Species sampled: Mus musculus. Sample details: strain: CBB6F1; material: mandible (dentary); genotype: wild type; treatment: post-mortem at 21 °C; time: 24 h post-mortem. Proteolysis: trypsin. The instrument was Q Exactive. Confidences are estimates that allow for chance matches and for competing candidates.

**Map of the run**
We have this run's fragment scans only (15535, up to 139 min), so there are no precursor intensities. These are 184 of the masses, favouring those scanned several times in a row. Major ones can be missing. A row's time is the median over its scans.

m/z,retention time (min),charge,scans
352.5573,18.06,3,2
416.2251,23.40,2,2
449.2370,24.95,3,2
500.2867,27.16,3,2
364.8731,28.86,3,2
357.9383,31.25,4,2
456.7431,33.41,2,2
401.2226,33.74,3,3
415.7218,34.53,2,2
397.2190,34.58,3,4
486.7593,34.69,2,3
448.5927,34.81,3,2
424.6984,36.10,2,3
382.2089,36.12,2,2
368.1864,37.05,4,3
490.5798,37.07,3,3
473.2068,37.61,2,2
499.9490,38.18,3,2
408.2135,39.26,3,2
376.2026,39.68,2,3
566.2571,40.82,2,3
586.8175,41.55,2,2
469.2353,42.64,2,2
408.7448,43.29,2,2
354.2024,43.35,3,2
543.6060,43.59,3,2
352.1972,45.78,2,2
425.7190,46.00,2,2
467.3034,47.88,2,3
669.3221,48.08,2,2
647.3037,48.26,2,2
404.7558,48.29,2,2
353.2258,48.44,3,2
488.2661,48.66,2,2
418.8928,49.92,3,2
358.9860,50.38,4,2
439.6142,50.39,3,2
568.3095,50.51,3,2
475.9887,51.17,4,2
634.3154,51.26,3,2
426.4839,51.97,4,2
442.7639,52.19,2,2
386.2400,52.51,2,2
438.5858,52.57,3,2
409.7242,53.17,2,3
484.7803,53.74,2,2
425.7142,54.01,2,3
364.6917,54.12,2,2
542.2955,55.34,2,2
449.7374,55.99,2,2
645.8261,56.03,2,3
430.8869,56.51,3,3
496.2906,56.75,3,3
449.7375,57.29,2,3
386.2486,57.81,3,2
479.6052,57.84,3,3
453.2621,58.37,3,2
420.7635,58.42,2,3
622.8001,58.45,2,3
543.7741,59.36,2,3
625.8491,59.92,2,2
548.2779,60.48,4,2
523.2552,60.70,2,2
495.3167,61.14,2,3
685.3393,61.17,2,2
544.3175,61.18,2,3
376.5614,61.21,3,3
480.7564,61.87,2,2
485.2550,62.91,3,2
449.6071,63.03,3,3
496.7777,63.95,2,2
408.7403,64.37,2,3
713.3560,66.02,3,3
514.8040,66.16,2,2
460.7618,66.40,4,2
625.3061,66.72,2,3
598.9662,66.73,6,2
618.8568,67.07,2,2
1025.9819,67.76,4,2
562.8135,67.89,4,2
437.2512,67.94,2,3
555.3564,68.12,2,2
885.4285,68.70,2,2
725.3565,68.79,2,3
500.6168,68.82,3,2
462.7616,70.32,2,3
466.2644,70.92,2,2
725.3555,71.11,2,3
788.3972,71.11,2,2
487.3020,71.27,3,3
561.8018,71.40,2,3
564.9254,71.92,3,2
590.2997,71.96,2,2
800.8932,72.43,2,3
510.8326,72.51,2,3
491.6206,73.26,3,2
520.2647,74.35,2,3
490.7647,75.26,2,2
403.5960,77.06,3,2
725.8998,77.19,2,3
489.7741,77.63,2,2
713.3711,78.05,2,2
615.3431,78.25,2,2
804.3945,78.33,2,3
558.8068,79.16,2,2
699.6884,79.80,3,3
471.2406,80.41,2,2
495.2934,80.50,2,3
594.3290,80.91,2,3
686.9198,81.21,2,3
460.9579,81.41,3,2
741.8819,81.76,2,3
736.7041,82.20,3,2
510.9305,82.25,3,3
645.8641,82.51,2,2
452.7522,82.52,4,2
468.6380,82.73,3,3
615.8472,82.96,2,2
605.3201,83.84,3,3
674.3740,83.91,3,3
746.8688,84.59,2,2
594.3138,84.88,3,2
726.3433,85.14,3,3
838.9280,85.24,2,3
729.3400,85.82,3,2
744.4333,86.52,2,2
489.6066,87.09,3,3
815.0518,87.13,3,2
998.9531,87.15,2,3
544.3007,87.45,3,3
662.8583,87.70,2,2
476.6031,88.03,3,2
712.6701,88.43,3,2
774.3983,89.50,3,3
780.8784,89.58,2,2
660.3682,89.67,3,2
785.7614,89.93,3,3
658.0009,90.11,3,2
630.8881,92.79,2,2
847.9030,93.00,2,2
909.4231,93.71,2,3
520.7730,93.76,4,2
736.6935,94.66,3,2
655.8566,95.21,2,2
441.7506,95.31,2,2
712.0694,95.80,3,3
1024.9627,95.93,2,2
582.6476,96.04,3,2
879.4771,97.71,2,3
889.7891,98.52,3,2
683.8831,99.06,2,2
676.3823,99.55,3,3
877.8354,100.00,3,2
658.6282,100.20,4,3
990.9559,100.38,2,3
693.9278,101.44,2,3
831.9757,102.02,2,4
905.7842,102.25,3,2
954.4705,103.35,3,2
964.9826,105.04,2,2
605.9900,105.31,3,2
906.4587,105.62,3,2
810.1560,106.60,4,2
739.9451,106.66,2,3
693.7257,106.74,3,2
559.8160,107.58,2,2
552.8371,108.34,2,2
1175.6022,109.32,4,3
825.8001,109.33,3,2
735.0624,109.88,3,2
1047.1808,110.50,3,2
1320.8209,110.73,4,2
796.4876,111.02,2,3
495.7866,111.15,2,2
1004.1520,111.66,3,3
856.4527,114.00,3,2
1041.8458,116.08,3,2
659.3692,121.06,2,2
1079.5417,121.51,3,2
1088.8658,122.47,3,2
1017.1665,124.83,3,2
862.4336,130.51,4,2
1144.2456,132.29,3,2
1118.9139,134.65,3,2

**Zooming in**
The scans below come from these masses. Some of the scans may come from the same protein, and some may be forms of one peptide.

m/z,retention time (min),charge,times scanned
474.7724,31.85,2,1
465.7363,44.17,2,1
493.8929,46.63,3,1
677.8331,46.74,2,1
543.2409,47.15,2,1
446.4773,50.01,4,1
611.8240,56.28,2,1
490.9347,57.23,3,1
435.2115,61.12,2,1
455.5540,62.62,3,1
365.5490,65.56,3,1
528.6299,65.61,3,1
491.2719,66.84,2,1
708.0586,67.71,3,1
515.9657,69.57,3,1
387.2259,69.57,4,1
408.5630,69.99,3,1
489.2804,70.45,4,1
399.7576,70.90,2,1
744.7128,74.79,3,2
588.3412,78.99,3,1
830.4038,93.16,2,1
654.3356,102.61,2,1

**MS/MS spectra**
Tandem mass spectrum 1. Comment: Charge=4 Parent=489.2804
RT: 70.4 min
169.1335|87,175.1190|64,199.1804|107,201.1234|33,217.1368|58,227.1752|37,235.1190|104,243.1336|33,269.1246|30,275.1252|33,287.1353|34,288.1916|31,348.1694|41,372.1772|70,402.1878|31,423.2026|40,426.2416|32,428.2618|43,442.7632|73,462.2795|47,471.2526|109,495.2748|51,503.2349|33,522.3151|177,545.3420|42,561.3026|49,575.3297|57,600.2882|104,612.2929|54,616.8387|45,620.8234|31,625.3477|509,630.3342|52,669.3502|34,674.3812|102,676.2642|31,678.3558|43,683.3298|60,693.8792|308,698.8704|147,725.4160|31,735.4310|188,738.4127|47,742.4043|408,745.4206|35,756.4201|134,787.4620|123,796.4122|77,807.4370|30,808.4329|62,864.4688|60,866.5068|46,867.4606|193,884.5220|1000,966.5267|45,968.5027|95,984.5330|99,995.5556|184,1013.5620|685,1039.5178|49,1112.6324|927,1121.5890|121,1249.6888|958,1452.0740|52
Annotated peaks: y4 545.3420, y5 674.3812, y6 787.4620, y7 884.5220, y7^2 442.7632, y8 1013.5620, y9 1112.6324, y10 1249.6888, y10^2 625.3477, y11^2 693.8792, y12^2 742.4043, y12^3 495.2748, y14^2 864.4688, b2 227.1752, y7-H2O 866.5068, y8-H2O 995.5556, y10-NH3^2 616.8387, a2 199.1804, internal PH 235.1190, internal LE 243.1336, internal HH 275.1252, internal PHH 372.1772, internal HHVE 503.2349, internal PHHVE 600.2882, internal PLERLE 738.4127
ID: IILMPHHVEPLERLEK
Reliability: high, 99%
From: Serpin H1 (Serpinh1, P19324)

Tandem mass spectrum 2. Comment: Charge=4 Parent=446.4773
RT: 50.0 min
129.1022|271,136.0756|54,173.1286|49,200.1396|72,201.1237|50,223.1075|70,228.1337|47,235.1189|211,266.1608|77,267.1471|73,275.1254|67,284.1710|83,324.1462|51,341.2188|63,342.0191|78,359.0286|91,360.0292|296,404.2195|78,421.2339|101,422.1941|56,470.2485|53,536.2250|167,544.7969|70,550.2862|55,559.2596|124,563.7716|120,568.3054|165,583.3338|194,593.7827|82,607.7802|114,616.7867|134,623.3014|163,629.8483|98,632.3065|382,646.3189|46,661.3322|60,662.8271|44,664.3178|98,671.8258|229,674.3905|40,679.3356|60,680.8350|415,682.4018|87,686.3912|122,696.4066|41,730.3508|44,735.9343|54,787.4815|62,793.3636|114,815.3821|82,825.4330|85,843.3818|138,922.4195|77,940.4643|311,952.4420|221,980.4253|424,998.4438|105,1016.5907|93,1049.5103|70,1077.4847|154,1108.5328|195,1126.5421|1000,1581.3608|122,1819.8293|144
Annotated peaks: y2 284.1710, y3 421.2339, y4 568.3054, y5 696.4066, y6 825.4330, y7 940.4643, y8 1126.5421, y8^2 563.7716, y9^2 632.3065, y10^2 680.8350, y1-H2O 129.1022, y2-H2O 266.1608, y4-H2O 550.2862, y6-H2O^2 404.2195, y8-H2O 1108.5328, y9-H2O^2 623.3014, y10-H2O^2 671.8258, a2 267.1471, internal PH 235.1189, internal HH 275.1254, internal HW 324.1462, internal FHH 422.1941, internal PHWD 536.2250, internal PHWDEK 793.3636
ID: FFKPHWDEKFHHK
Reliability: high, 99%
From: Serpin H1 (Serpinh1, P19324)

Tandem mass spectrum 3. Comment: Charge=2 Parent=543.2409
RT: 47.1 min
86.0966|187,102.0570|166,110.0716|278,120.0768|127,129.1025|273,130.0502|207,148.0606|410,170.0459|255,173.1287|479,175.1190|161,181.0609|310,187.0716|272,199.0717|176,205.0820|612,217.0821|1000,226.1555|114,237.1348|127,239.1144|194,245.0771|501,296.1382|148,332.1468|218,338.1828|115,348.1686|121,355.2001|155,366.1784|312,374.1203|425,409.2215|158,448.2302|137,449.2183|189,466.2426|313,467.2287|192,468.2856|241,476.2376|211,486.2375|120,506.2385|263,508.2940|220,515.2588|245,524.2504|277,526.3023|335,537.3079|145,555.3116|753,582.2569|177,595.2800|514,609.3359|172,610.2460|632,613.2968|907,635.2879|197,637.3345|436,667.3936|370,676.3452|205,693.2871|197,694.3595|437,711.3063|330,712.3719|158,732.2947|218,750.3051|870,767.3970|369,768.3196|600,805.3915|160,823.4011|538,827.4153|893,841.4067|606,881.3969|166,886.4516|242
Annotated peaks: y1 148.0606, y2 205.0820, y5 476.2376, y6 613.2968, y7 712.3719, y8 841.4067, b2 245.0771, b3 374.1203, b5 610.2460, b6 711.3063, b7 768.3196, b8 881.3969, y1-H2O 130.0502, y2-H2O 187.0716, y6-H2O 595.2800, y7-H2O 694.3595, y8-H2O 823.4011, b6-H2O 693.2871, b7-H2O 750.3051, a2 217.0821, a5 582.2569, internal VH 237.1348, internal HT 239.1144, internal HTG 296.1382, internal VHT 338.1828, internal EVH-H2O 348.1686, internal EVH 366.1784, internal HTGL 409.2215, internal EVHT 467.2287, Imm-L/I 86.0966, Imm-H 110.0716
ID: DEEVHTGLGE
Reliability: high, 99%
From: Serpin H1 (Serpinh1, P19324)

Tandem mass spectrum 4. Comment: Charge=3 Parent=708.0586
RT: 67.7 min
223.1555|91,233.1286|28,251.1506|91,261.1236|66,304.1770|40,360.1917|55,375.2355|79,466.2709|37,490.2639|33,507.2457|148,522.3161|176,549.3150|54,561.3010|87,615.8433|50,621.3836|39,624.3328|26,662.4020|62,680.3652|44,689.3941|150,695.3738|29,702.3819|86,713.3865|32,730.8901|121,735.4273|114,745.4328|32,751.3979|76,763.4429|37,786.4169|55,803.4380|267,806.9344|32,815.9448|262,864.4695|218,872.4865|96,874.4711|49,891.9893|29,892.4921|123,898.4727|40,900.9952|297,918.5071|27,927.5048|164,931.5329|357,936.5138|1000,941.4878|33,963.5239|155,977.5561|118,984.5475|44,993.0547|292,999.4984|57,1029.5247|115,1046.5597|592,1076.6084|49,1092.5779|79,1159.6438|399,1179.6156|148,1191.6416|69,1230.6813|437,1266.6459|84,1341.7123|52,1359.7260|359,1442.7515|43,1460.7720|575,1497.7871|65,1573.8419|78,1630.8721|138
Annotated peaks: y3 375.2355, y4 490.2639, y5 561.3010, y6 689.3941, y7 803.4380, y8 931.5329, y8^2 466.2709, y9 1046.5597, y10 1159.6438, y11 1230.6813, y11^2 615.8433, y12 1359.7260, y12^2 680.3652, y13 1460.7720, y13^2 730.8901, y14 1573.8419, y15 1630.8721, y15^2 815.9448, y16^2 872.4865, y17^2 900.9952, y18^2 936.5138, y19^2 993.0547, b2 251.1506, b6 549.3150, b7 662.4020, b8 763.4429, b9 892.4921, b10 963.5239, b11 1076.6084, b12 1191.6416, b17^2 874.4711, y7-NH3 786.4169, y9-NH3 1029.5247, y12-H2O 1341.7123, y13-H2O 1442.7515, y15-H2O^2 806.9344, y17-H2O^2 891.9893, y18-H2O^2 927.5048, y19-NH3^2 984.5475, b3-H2O 304.1770, b8-H2O 745.4328, a2 223.1555, parent-NH3^3 702.3819
ID: HLAGLGLTEAIDKNKADLSR
Reliability: high, 99%
From: Serpin H1 (Serpinh1, P19324)

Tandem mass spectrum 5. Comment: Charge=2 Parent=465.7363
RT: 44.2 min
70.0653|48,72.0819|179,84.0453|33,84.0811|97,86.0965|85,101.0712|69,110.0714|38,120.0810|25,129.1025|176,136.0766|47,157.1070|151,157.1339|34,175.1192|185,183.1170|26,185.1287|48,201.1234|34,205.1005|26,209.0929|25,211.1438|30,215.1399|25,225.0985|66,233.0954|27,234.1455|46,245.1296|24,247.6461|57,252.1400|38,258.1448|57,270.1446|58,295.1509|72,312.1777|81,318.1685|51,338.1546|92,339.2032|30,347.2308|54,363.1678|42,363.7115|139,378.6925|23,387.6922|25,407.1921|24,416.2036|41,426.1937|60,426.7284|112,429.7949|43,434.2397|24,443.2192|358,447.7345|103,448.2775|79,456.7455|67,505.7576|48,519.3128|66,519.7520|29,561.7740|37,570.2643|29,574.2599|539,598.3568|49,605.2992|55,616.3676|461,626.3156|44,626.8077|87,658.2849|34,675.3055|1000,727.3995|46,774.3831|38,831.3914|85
Annotated peaks: y1 175.1192, y2 312.1777, y3 443.2192, y4 574.2599, y5 675.3055, y5^2 338.1546, y6 774.3831, y6^2 387.6922, y7 831.3914, y7^2 416.2036, y1-H2O 157.1070, y2-NH3 295.1509, y3-NH3 426.1937, y5-NH3 658.2849, y6-H2O^2 378.6925, y7-H2O^2 407.1921, b4-H2O 339.2032, a2 129.1025, internal VT 201.1234, internal TM-CO 205.1005, internal TM 233.0954, internal GVT 258.1448, Imm-V 72.0819, Imm-H 110.0714
ID: VGVTMMHR
Reliability: high, 99%
From: Serpin H1 (Serpinh1, P19324)

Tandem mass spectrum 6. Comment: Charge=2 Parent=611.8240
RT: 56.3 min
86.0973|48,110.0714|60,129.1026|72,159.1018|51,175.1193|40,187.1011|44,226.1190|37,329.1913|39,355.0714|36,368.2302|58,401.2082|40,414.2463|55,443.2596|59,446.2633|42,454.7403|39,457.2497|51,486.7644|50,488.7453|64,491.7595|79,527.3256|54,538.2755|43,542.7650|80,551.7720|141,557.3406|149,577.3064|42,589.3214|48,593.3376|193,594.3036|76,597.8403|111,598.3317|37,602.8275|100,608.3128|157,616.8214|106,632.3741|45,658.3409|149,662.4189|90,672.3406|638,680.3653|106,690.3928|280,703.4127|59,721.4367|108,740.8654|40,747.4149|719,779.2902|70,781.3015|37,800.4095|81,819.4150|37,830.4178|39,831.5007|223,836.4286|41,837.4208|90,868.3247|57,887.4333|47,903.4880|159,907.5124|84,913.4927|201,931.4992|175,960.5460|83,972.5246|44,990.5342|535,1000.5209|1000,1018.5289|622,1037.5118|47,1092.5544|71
Annotated peaks: b4 414.2463, b5 527.3256, b6 690.3928, b7 747.4149, b9 931.4992, b10 1018.5289, b9-H2O 913.4927, b9-H2O^2 457.2497, b10-H2O 1000.5209, a10 990.5342, Imm-L/I 86.0973
ID: LGSRLYGPSSVS
Reliability: high, 99%
From: Serpin H1 (Serpinh1, P19324)

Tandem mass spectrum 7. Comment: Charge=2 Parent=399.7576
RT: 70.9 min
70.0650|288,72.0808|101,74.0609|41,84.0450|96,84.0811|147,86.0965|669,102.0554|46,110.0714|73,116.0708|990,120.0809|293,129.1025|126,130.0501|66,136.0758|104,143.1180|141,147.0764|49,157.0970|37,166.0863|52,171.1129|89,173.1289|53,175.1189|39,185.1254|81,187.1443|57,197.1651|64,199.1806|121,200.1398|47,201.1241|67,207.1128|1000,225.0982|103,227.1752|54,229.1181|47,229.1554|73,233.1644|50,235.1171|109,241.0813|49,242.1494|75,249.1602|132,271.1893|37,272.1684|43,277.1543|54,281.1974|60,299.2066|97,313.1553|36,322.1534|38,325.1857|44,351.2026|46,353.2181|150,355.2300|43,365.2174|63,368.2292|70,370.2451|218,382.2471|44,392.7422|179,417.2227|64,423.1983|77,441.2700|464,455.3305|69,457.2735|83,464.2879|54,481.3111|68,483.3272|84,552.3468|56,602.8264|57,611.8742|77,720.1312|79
Annotated peaks: y1 116.0708, y2 229.1554, b2 200.1398, b3 299.2066, b4 370.2451, b5 483.3272, b3-H2O 281.1974, b4-NH3 353.2181, b5-H2O^2 233.1644, b6-H2O 552.3468, internal AVA 242.1494, Imm-P 70.0650, Imm-V 72.0808, Imm-K-NH3 84.0811, Imm-L/I 86.0965
ID: KAVAISLP
Reliability: high, 99%
From: Serpin H1 (Serpinh1, P19324)

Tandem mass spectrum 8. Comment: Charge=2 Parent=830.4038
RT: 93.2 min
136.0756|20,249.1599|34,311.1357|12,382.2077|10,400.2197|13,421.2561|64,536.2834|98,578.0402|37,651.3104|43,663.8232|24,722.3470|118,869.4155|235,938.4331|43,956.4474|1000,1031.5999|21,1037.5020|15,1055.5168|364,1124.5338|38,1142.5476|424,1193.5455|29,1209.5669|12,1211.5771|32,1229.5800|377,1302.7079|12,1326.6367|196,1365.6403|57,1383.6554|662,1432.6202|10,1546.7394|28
Annotated peaks: y3 421.2561, y4 536.2834, y5 651.3104, y6 722.3470, y7 869.4155, y8 956.4474, y9 1055.5168, y10 1142.5476, y11 1229.5800, y12 1326.6367, y12^2 663.8232, y13 1383.6554, b11 1124.5338, y8-H2O 938.4331, y9-H2O 1037.5020, y11-H2O 1211.5771, y13-H2O 1365.6403, a2 249.1599, Imm-Y 136.0756
ID: LYGPSSVSFADDFVR
Reliability: high, 99%
From: Serpin H1 (Serpinh1, P19324)

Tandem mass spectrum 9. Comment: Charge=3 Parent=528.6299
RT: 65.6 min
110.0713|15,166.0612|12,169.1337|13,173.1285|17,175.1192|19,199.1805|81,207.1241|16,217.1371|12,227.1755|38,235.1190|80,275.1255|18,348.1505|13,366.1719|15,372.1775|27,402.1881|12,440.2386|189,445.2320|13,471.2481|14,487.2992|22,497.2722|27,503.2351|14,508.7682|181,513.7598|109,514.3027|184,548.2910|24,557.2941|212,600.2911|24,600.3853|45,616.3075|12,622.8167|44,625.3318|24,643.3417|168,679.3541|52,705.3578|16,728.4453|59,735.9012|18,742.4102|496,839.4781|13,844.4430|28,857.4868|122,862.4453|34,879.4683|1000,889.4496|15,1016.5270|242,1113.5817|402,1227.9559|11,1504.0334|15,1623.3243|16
Relative to scan 1, the neutral mass is about 370.22 Da lighter. Shared peaks include scan 1's b2. Shifted by that mass: scan 1's y4 to 175.1192 (y1 here), y7 to 514.3027 (y4 here), y8 to 643.3417 (y5 here), y9 to 742.4102 (y6 here), y10 to 879.4683 (y7 here).
Annotated peaks: y1 175.1192, y4 514.3027, y5 643.3417, y6 742.4102, y7 879.4683, y7^2 440.2386, y8 1016.5270, y8^2 508.7682, y9 1113.5817, y9^2 557.2941, y10^2 622.8167, y11^2 679.3541, y12^2 735.9012, b2 227.1755, y4-NH3 497.2722, y5-H2O 625.3318, y7-NH3 862.4453, y9-H2O^2 548.2910, a2 199.1805, internal PH-CO 207.1241, internal PH 235.1190, internal HH 275.1255, internal PHH 372.1775, internal PHHV 471.2481, internal HHVE 503.2351, internal PHHVE 600.2911, Imm-H 110.0713
ID: IILMPHHVEPLER
Reliability: high, 99%
From: Serpin H1 (Serpinh1, P19324)

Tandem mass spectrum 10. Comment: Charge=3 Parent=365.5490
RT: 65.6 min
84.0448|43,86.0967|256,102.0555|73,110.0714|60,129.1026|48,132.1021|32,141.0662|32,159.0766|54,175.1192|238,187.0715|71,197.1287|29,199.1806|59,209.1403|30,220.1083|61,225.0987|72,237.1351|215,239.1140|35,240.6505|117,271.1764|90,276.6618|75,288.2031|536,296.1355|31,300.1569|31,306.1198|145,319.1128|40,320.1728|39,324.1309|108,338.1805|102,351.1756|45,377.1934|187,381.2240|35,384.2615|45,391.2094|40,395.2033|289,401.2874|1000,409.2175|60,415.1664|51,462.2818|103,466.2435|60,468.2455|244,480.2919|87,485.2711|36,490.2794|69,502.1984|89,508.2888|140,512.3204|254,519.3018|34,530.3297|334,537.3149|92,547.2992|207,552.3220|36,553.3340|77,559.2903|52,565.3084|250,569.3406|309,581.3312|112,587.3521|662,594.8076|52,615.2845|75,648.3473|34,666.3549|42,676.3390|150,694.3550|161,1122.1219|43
Annotated peaks: y1 175.1192, y2 288.2031, y3 401.2874, y4 530.3297, y5 587.3521, b2 237.1351, b3 338.1805, b4 395.2033, b5 508.2888, b6 565.3084, b7 694.3550, y2-NH3 271.1764, y3-NH3 384.2615, y4-H2O 512.3204, y5-H2O 569.3406, b3-H2O 320.1728, b4-H2O 377.1934, b5-H2O 490.2794, b6-H2O 547.2992, b7-H2O 676.3390, a2 209.1403, a5 480.2919, a6 537.3149, a7 666.3549, internal TG-H2O 141.0662, internal TG 159.0766, internal GE 187.0715, internal HT 239.1140, internal HTG 296.1355, internal LGE 300.1569, internal HTGL 409.2175, Imm-E-H2O 84.0448, Imm-L/I 86.0967, Imm-E 102.0555, Imm-H 110.0714
ID: VHTGLGELLR
Reliability: fairly high, 95%
From: Serpin H1 (Serpinh1, P19324)

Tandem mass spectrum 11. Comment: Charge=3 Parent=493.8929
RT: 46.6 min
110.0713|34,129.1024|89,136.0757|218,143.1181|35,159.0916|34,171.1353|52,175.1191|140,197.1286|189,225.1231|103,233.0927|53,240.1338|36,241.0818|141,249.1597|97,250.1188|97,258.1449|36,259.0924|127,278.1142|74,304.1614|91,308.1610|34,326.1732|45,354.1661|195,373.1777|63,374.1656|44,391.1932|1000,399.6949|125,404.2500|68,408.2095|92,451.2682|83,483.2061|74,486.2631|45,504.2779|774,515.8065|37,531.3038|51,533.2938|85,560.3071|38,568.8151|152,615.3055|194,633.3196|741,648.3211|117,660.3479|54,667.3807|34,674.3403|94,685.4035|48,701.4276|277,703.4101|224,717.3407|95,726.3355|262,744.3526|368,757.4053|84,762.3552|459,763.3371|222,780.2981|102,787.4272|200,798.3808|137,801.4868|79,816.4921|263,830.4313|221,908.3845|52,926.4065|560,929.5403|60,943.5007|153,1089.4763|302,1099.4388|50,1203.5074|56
Annotated peaks: y3 404.2500, y4 533.2938, y5 648.3211, y6 763.3371, y7 926.4065, y8 1089.4763, y9 1203.5074, b3 391.1932, y1-H2O 129.1024, y2-H2O 258.1449, y6-H2O^2 373.1777, y7-H2O 908.3845, b3-NH3 374.1656, a2 249.1597, Imm-Y 136.0757
ID: LYNYYDDEKEK
Reliability: high, 99%
From: Serpin H1 (Serpinh1, P19324)

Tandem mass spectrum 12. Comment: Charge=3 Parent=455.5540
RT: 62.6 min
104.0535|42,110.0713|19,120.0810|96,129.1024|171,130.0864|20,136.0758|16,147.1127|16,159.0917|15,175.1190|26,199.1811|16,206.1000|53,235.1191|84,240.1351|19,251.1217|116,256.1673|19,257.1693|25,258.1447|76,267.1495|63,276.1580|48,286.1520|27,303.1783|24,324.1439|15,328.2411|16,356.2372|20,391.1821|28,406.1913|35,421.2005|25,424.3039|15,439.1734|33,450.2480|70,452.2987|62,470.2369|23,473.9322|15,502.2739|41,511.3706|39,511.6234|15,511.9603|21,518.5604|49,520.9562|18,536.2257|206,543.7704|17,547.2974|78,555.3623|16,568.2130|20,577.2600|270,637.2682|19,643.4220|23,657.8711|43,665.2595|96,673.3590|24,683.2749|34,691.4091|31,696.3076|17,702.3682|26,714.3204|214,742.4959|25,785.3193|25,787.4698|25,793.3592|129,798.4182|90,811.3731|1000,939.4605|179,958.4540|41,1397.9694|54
Annotated peaks: y1 147.1127, y2 276.1580, y3 391.1821, y4 577.2600, y5 714.3204, y6 811.3731, y6^2 406.1913, y7 939.4605, y7^2 470.2369, y8^2 543.7704, y1-H2O 129.1024, y1-NH3 130.0864, y2-H2O 258.1447, y5-H2O 696.3076, y6-H2O 793.3592, a2 251.1217, internal PH 235.1191, internal HW 324.1439, internal PHW 421.2005, internal HWD 439.1734, internal PHWD 536.2257, internal HWDE 568.2130, Imm-M 104.0535, Imm-H 110.0713, Imm-F 120.0810, Imm-W 159.0917
ID: MFFKPHWDEK
Reliability: high, 99%
From: Serpin H1 (Serpinh1, P19324)

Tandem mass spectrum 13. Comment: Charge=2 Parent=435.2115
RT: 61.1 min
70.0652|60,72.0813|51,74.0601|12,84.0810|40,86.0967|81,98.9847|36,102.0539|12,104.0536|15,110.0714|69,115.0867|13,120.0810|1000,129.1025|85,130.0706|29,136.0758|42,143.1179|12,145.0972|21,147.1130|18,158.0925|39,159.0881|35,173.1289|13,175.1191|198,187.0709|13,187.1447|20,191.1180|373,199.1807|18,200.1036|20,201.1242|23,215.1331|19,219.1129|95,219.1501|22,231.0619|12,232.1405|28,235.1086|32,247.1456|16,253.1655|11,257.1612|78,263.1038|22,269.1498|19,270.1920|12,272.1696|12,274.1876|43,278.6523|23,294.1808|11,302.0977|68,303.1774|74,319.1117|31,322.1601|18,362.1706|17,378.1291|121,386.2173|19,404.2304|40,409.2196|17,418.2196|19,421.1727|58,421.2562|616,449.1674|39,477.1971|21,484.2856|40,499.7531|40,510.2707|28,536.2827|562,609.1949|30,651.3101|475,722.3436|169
Relative to scan 8, the neutral mass is about 790.38 Da lighter. The peaks in common include that scan's y3, y4, y5 and y6.
Annotated peaks: y1 175.1191, y2 274.1876, y3 421.2562, y4 536.2827, y5 651.3101, y6 722.3436, b2 219.1129, b4 449.1674, y1-NH3 158.0925, y2-NH3 257.1612, y3-NH3 404.2304, a2 191.1180, a4 421.1727, internal AD 187.0709, internal FV-CO 219.1501, internal DD 231.0619, internal DF-CO 235.1086, internal FV 247.1456, internal DF 263.1038, internal ADD 302.0977, internal DFV 362.1706, internal DDF 378.1291, internal DDFV 477.1971, Imm-V 72.0813, Imm-F 120.0810
ID: FADDFVR
Reliability: high, 99%
From: Serpin H1 (Serpinh1, P19324)

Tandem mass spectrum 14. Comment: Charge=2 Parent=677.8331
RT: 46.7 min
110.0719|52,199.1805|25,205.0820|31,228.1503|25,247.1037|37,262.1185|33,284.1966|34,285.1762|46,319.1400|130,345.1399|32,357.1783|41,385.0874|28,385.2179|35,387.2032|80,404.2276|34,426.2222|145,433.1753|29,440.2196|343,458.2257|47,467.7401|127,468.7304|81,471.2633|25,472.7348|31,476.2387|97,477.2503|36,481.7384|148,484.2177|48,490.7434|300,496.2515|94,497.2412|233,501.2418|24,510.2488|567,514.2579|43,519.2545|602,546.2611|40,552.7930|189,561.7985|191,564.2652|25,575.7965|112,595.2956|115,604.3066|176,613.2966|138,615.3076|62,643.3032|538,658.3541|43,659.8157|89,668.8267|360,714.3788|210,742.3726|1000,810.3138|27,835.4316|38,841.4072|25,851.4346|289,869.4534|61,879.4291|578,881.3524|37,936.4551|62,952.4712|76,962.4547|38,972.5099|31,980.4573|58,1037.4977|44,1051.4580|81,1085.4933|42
Compared with scan 3, the neutral mass is about 269.18 Da heavier. The peaks in common include scan 3's y2, y5, y6 and y8. Shifted by that mass: that scan's b2 to 514.2579 (b4 here), b3 to 643.3032 (b5 here), b5 to 879.4291 (b7 here), b7 to 1037.4977 (b9 here).
Annotated peaks: y2 205.0820, y5 476.2387, y6 613.2966, y8 841.4072, b3 385.2179, b4 514.2579, b5 643.3032, b6 742.3726, b7 879.4291, b7^2 440.2196, b8^2 490.7434, b9 1037.4977, b9^2 519.2545, b10^2 575.7965, b11^2 604.3066, y4-H2O 357.1783, y5-H2O 458.2257, b4-H2O 496.2515, b4-NH3 497.2412, b8-H2O 962.4547, b8-H2O^2 481.7384, b9-H2O^2 510.2488, b11-H2O^2 595.2956, a5 615.3076, a6 714.3788, a7 851.4346, parent-H2O^2 668.8267, Imm-H 110.0719
ID: LRDEEVHTGLGE
Reliability: high, 99%
From: Serpin H1 (Serpinh1, P19324)

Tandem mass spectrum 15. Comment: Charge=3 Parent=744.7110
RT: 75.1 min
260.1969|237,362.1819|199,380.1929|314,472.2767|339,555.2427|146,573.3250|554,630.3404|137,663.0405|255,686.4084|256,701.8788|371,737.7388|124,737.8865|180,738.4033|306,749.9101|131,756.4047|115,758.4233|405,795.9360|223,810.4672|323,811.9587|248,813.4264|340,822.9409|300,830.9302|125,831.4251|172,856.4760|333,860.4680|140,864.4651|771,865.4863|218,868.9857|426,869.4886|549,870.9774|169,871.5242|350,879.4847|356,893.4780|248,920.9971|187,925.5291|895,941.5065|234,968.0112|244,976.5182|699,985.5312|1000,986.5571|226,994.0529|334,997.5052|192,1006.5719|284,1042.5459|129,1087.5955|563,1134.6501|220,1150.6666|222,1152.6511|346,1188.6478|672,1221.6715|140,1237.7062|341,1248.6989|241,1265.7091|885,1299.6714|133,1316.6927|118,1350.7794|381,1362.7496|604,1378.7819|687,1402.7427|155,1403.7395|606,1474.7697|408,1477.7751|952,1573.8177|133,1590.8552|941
Annotated peaks: y5 573.3250, y6 686.4084, y8 871.5242, y9 986.5571, y10 1087.5955, y11 1188.6478, y12 1316.6927, y13 1403.7395, y14 1474.7697, y14^2 737.8865, y15^2 830.9302, y12-NH3 1299.6714, b5-NH3 555.2427, y15^2 iso1 831.4251
ID: QSINEWASQTTDGKLPEVTK
Reliability: high, 99%
From: Serpin H1 (Serpinh1, P19324)

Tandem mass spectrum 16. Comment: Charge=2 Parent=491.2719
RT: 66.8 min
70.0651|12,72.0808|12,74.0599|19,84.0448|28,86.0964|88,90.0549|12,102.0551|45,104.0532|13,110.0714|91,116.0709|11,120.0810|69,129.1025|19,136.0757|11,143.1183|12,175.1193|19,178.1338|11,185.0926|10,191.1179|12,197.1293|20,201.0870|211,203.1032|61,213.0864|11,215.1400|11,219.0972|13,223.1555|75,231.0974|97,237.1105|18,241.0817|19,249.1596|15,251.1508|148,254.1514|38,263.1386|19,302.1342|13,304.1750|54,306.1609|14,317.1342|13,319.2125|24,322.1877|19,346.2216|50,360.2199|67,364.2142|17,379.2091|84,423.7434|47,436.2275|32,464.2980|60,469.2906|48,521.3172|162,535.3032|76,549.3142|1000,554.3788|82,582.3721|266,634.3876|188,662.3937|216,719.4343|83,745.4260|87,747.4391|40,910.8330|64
Relative to scan 4, the neutral mass is about 1140.62 Da lighter. Shared peaks include scan 4's b2, b6 and b7. Moved by the same mass: that scan's y11 to 90.0549 (y1 here), y12 to 219.0972 (y2 here).
Annotated peaks: y1 90.0549, y2 219.0972, b2 251.1508, b3 322.1877, b4 379.2091, b6 549.3142, b7 662.3937, y2-H2O 201.0870, y3-H2O 302.1342, b3-H2O 304.1750, a2 223.1555, a6 521.3172, internal LT-H2O 197.1293, internal TE-CO 203.1032, internal TE-H2O 213.0864, internal LT 215.1400, internal TE 231.0974, Imm-T 74.0599, Imm-E-H2O 84.0448, Imm-L/I 86.0964, Imm-E 102.0551, Imm-H 110.0714
ID: HLAGLGLTEA
Reliability: high, 99%
From: Serpin H1 (Serpinh1, P19324)

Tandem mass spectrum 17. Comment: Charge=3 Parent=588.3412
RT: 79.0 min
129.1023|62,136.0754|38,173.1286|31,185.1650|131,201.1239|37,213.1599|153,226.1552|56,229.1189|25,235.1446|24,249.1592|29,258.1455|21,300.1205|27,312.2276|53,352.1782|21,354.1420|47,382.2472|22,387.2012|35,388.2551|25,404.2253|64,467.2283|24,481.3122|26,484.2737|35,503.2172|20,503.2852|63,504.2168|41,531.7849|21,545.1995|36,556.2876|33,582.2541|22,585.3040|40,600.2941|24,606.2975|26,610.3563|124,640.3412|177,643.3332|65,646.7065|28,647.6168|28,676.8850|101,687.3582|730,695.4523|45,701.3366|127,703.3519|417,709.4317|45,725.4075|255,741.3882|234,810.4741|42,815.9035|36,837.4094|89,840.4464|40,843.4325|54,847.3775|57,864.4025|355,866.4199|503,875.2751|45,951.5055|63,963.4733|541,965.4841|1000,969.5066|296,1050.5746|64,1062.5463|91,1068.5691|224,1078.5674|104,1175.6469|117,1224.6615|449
Annotated peaks: y3 388.2551, y4 503.2852, y5 640.3412, y6 741.3882, y7 840.4464, y8 969.5066, y9 1068.5691, y11 1224.6615, y12^2 676.8850, y13^2 725.4075, b2 201.1239, b7 695.4523, y1-H2O 129.1023, y2-NH3 258.1455, y8-H2O 951.5055, y9-H2O 1050.5746, a2 173.1286, internal THD 354.1420, internal PKGV 382.2472, internal EVTH 467.2283, internal PKGVV 481.3122, internal PKGVVE 610.3563
ID: ISLPKGVVEVTHDLQK
Reliability: high, 99%
From: Serpin H1 (Serpinh1, P19324)

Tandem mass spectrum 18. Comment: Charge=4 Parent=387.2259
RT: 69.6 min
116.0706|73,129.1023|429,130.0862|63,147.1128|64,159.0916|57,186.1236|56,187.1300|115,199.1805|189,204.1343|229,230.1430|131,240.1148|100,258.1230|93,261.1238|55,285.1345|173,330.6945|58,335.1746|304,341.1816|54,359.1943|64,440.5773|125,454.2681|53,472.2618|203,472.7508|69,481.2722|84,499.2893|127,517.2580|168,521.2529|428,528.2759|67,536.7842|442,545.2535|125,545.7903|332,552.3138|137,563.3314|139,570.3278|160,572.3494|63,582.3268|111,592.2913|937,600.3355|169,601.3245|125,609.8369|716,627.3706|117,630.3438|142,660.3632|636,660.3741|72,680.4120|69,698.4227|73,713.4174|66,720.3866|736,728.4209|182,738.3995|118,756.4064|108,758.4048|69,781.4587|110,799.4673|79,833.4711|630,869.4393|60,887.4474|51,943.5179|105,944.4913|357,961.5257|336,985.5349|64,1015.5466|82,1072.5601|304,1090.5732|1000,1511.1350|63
Annotated peaks: y1 147.1128, y2 204.1343, y3 335.1746, y4 521.2529, y5 592.2913, y6 720.3866, y7 833.4711, y8 961.5257, y8^2 481.2722, y9 1090.5732, y9^2 545.7903, y10^2 609.8369, y11^2 660.3632, y11^3 440.5773, b6 713.4174, y1-H2O 129.1023, y1-NH3 130.0862, y2-H2O 186.1236, y8-NH3^2 472.7508, y9-H2O 1072.5601, y9-H2O^2 536.7842, y10-NH3^2 601.3245, a2 199.1805, internal AW 258.1230, internal TKE-H2O 341.1816, internal TKE 359.1943, internal KEQL 499.2893, internal KAWM 517.2580, Imm-W 159.0916
ID: LLTKEQLKAWMGK
Reliability: high, 99%
From: Serpin H1 (Serpinh1, P19324)

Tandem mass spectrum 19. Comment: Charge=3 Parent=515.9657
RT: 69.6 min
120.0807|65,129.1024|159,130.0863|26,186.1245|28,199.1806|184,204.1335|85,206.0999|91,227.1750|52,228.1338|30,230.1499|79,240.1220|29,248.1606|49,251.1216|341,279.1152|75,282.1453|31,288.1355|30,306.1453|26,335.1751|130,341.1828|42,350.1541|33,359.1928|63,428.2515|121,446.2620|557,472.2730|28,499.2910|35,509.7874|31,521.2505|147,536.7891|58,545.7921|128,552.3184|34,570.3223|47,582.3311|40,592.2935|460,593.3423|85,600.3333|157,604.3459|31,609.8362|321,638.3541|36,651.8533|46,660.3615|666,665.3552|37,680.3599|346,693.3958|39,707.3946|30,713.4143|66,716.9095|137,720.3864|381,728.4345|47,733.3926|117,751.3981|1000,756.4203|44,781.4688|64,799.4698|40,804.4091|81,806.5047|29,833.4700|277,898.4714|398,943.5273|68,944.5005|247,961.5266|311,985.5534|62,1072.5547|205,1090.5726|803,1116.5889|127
Same neutral mass as scan 18, at another charge and at about the same time. Recurring here: scan 18's y5, y6, y7, y8, y9, y9^2, y10^2 and y11^2.
Annotated peaks: y2 204.1335, y3 335.1751, y4 521.2505, y5 592.2935, y6 720.3864, y7 833.4700, y8 961.5266, y9 1090.5726, y9^2 545.7921, y10^2 609.8362, y11^2 660.3615, y12^2 716.9095, b2 227.1750, b6 713.4143, y1-H2O 129.1024, y1-NH3 130.0863, y2-H2O 186.1245, y5-NH3^2 288.1355, y8-NH3 944.5005, y9-H2O 1072.5547, y9-H2O^2 536.7891, y11-NH3^2 651.8533, a2 199.1806, internal TK 230.1499, internal TKE-H2O 341.1828, internal TKE 359.1928, internal LTKE 472.2730, internal KEQL 499.2910
ID: LLTKEQLKAWMGK
Reliability: high, 99%
From: Serpin H1 (Serpinh1, P19324)
Looks chimeric with: MFASFPTTK, charge 2, m/z 515.26; its peaks: y2 248.1606, b2 279.1152, b3 350.1541, y4 446.2620, y6 680.3599, y7 751.3981, y8 898.4714

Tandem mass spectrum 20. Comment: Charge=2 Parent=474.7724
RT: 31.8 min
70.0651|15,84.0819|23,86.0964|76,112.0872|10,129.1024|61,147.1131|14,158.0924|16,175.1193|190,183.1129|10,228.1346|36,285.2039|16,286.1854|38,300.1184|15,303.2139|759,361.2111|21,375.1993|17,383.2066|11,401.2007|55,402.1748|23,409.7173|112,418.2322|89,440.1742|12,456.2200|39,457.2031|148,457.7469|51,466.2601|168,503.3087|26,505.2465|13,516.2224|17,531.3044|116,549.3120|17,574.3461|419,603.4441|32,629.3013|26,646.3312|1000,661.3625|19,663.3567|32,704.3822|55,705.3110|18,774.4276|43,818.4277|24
Annotated peaks: y1 175.1193, y2 303.2139, y4 574.3461, y5^2 361.2111, y6^2 418.2322, b2 228.1346, b3 375.1993, b4 531.3044, b5 646.3312, b6 774.4276, y1-NH3 158.0924, y2-H2O 285.2039, y2-NH3 286.1854, y5-NH3 704.3822, y6-NH3 818.4277, y6-NH3^2 409.7173, b5-NH3 629.3013, a4 503.3087, parent-NH3^2 466.2601, Imm-K-NH3 84.0819, Imm-L/I 86.0964, Imm-R-NH3 112.0872
ID: INFRDKR
Reliability: high, 99%
From: Serpin H1 (Serpinh1, P19324)

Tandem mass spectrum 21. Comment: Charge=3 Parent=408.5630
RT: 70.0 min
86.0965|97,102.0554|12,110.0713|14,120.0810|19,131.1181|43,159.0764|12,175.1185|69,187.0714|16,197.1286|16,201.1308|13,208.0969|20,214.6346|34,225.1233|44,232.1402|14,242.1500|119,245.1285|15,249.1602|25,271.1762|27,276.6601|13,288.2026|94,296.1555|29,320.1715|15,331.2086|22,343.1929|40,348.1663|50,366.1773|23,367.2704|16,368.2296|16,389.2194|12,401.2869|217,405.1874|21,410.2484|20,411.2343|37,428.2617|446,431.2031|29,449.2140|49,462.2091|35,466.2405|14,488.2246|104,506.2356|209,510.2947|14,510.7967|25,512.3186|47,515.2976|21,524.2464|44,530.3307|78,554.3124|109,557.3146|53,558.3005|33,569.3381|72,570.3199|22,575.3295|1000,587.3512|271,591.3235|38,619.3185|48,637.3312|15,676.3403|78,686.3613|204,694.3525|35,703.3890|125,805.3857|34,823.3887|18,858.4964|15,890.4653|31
Compared with scan 10, the neutral mass is about 129.04 Da heavier. Recurring here: that scan's y1, y2, y3, y4 and y5. Shifted by that mass: scan 10's b2 to 366.1773 (b3 here), b4 to 524.2464 (b5 here), b5 to 637.3312 (b6 here), b6 to 694.3525 (b7 here), b7 to 823.3887 (b8 here).
Annotated peaks: y1 175.1185, y2 288.2026, y3 401.2869, y4 530.3307, y5 587.3512, y8 858.4964, b3 366.1773, b5 524.2464, b6 637.3312, b7 694.3525, b8 823.3887, y2-NH3 271.1762, y4-H2O 512.3186, y5-H2O 569.3381, y5-NH3 570.3199, b3-H2O 348.1663, b4-H2O 449.2140, b5-H2O 506.2356, b6-H2O 619.3185, b7-H2O 676.3403, b8-H2O 805.3857, a1 102.0554, Imm-L/I 86.0965, Imm-H 110.0713
ID: EVHTGLGELLR
Reliability: high, 99%
From: Serpin H1 (Serpinh1, P19324)

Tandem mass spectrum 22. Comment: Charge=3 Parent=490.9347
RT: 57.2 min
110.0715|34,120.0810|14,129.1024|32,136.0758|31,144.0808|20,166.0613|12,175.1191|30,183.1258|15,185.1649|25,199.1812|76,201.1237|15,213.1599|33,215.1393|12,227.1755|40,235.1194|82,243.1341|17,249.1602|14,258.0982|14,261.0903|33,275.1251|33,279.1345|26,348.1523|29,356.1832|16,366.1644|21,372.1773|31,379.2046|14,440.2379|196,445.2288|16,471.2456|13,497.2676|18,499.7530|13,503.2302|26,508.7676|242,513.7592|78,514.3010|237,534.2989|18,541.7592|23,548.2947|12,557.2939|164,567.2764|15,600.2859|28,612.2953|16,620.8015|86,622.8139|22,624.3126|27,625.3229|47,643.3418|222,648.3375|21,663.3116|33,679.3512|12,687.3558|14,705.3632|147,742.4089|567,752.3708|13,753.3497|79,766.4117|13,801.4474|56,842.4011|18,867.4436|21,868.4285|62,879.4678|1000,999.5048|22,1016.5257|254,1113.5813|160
Compared with scan 9, this peptide measures about 113.09 Da lighter. Shared peaks include scan 9's y7, y7^2, y8, y8^2, y9, y9^2, y10^2 and y11^2.
Annotated peaks: y1 175.1191, y4 514.3010, y5 643.3418, y6 742.4089, y7 879.4678, y7^2 440.2379, y8 1016.5257, y8^2 508.7676, y9 1113.5813, y9^2 557.2939, y10^2 622.8139, y11^2 679.3512, b2 227.1755, y4-NH3 497.2676, y8-NH3 999.5048, a2 199.1812, internal LE-CO 215.1393, internal PH 235.1194, internal LE 243.1341, internal HH 275.1251, internal PHH 372.1773, internal PHHV 471.2456, internal PHHVE 600.2859, Imm-H 110.0715
ID: ILMPHHVEPLER
Reliability: high, 99%
From: Serpin H1 (Serpinh1, P19324)

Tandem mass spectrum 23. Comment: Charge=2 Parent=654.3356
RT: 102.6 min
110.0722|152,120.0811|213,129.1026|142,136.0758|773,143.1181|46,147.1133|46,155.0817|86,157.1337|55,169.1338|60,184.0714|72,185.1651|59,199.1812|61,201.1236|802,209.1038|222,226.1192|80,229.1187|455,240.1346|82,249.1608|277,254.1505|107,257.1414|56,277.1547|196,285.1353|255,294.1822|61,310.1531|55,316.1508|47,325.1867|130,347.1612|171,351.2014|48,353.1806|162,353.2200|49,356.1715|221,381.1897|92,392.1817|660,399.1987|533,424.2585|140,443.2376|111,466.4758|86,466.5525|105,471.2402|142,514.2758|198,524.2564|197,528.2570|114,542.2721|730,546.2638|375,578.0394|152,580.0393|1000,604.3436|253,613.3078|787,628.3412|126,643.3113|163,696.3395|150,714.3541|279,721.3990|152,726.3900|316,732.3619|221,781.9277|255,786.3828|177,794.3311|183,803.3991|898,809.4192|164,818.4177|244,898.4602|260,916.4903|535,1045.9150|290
Annotated peaks: y4 399.1987, y5 546.2638, y7 732.3619, y8 803.3991, y9 916.4903, b2 229.1187, b3 392.1817, y4-H2O 381.1897, y5-H2O 528.2570, y7-H2O 714.3541, a2 201.1236, internal HA 209.1038, internal LY-CO 249.1608, internal FH-CO 257.1414, internal LY 277.1547, internal FH 285.1353, internal HAT 310.1531, internal FHA 356.1715, Imm-H 110.0722, Imm-F 120.0811, Imm-Y 136.0758
ID: DLYLASVFHATA
Reliability: high, 99%
From: Serpin H1 (Serpinh1, P19324)

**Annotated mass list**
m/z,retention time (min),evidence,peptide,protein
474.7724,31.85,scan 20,INFRDKR,Serpinh1
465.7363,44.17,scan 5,VGVTMMHR,Serpinh1
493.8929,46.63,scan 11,LYNYYDDEKEK,Serpinh1
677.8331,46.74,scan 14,LRDEEVHTGLGE,Serpinh1
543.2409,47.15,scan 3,DEEVHTGLGE,Serpinh1
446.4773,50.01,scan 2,FFKPHWDEKFHHK,Serpinh1
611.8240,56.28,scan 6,LGSRLYGPSSVS,Serpinh1
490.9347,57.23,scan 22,ILMPHHVEPLER,Serpinh1
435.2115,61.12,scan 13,FADDFVR,Serpinh1
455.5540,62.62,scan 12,MFFKPHWDEK,Serpinh1
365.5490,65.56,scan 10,VHTGLGELLR,Serpinh1
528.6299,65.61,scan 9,IILMPHHVEPLER,Serpinh1
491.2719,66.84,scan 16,HLAGLGLTEA,Serpinh1
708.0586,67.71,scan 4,HLAGLGLTEAIDKNKADLSR,Serpinh1
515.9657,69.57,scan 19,LLTKEQLKAWMGK,Serpinh1
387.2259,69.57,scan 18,LLTKEQLKAWMGK,Serpinh1
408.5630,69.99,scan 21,EVHTGLGELLR,Serpinh1
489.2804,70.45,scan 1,IILMPHHVEPLERLEK,Serpinh1
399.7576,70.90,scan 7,KAVAISLP,Serpinh1
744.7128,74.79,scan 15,QSINEWASQTTDGKLPEVTK,Serpinh1
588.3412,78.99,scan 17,ISLPKGVVEVTHDLQK,Serpinh1
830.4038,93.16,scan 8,LYGPSSVSFADDFVR,Serpinh1
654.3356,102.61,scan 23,DLYLASVFHATA,Serpinh1

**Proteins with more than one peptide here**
- Scans 1, 2, 3, 4, 5, 6, 7, 8, 9, 10, 11, 12, 13, 14, 15, 16, 17, 18, 19, 20, 21, 22 and 23: 22 peptides of Serpin H1 (Serpinh1, P19324). These scans cover residues 101-115, 129-147, 160-166, 170-189, 203-216, 231-238, 241-251, 267-295, 299-338 and 344-355 of its 417 residues.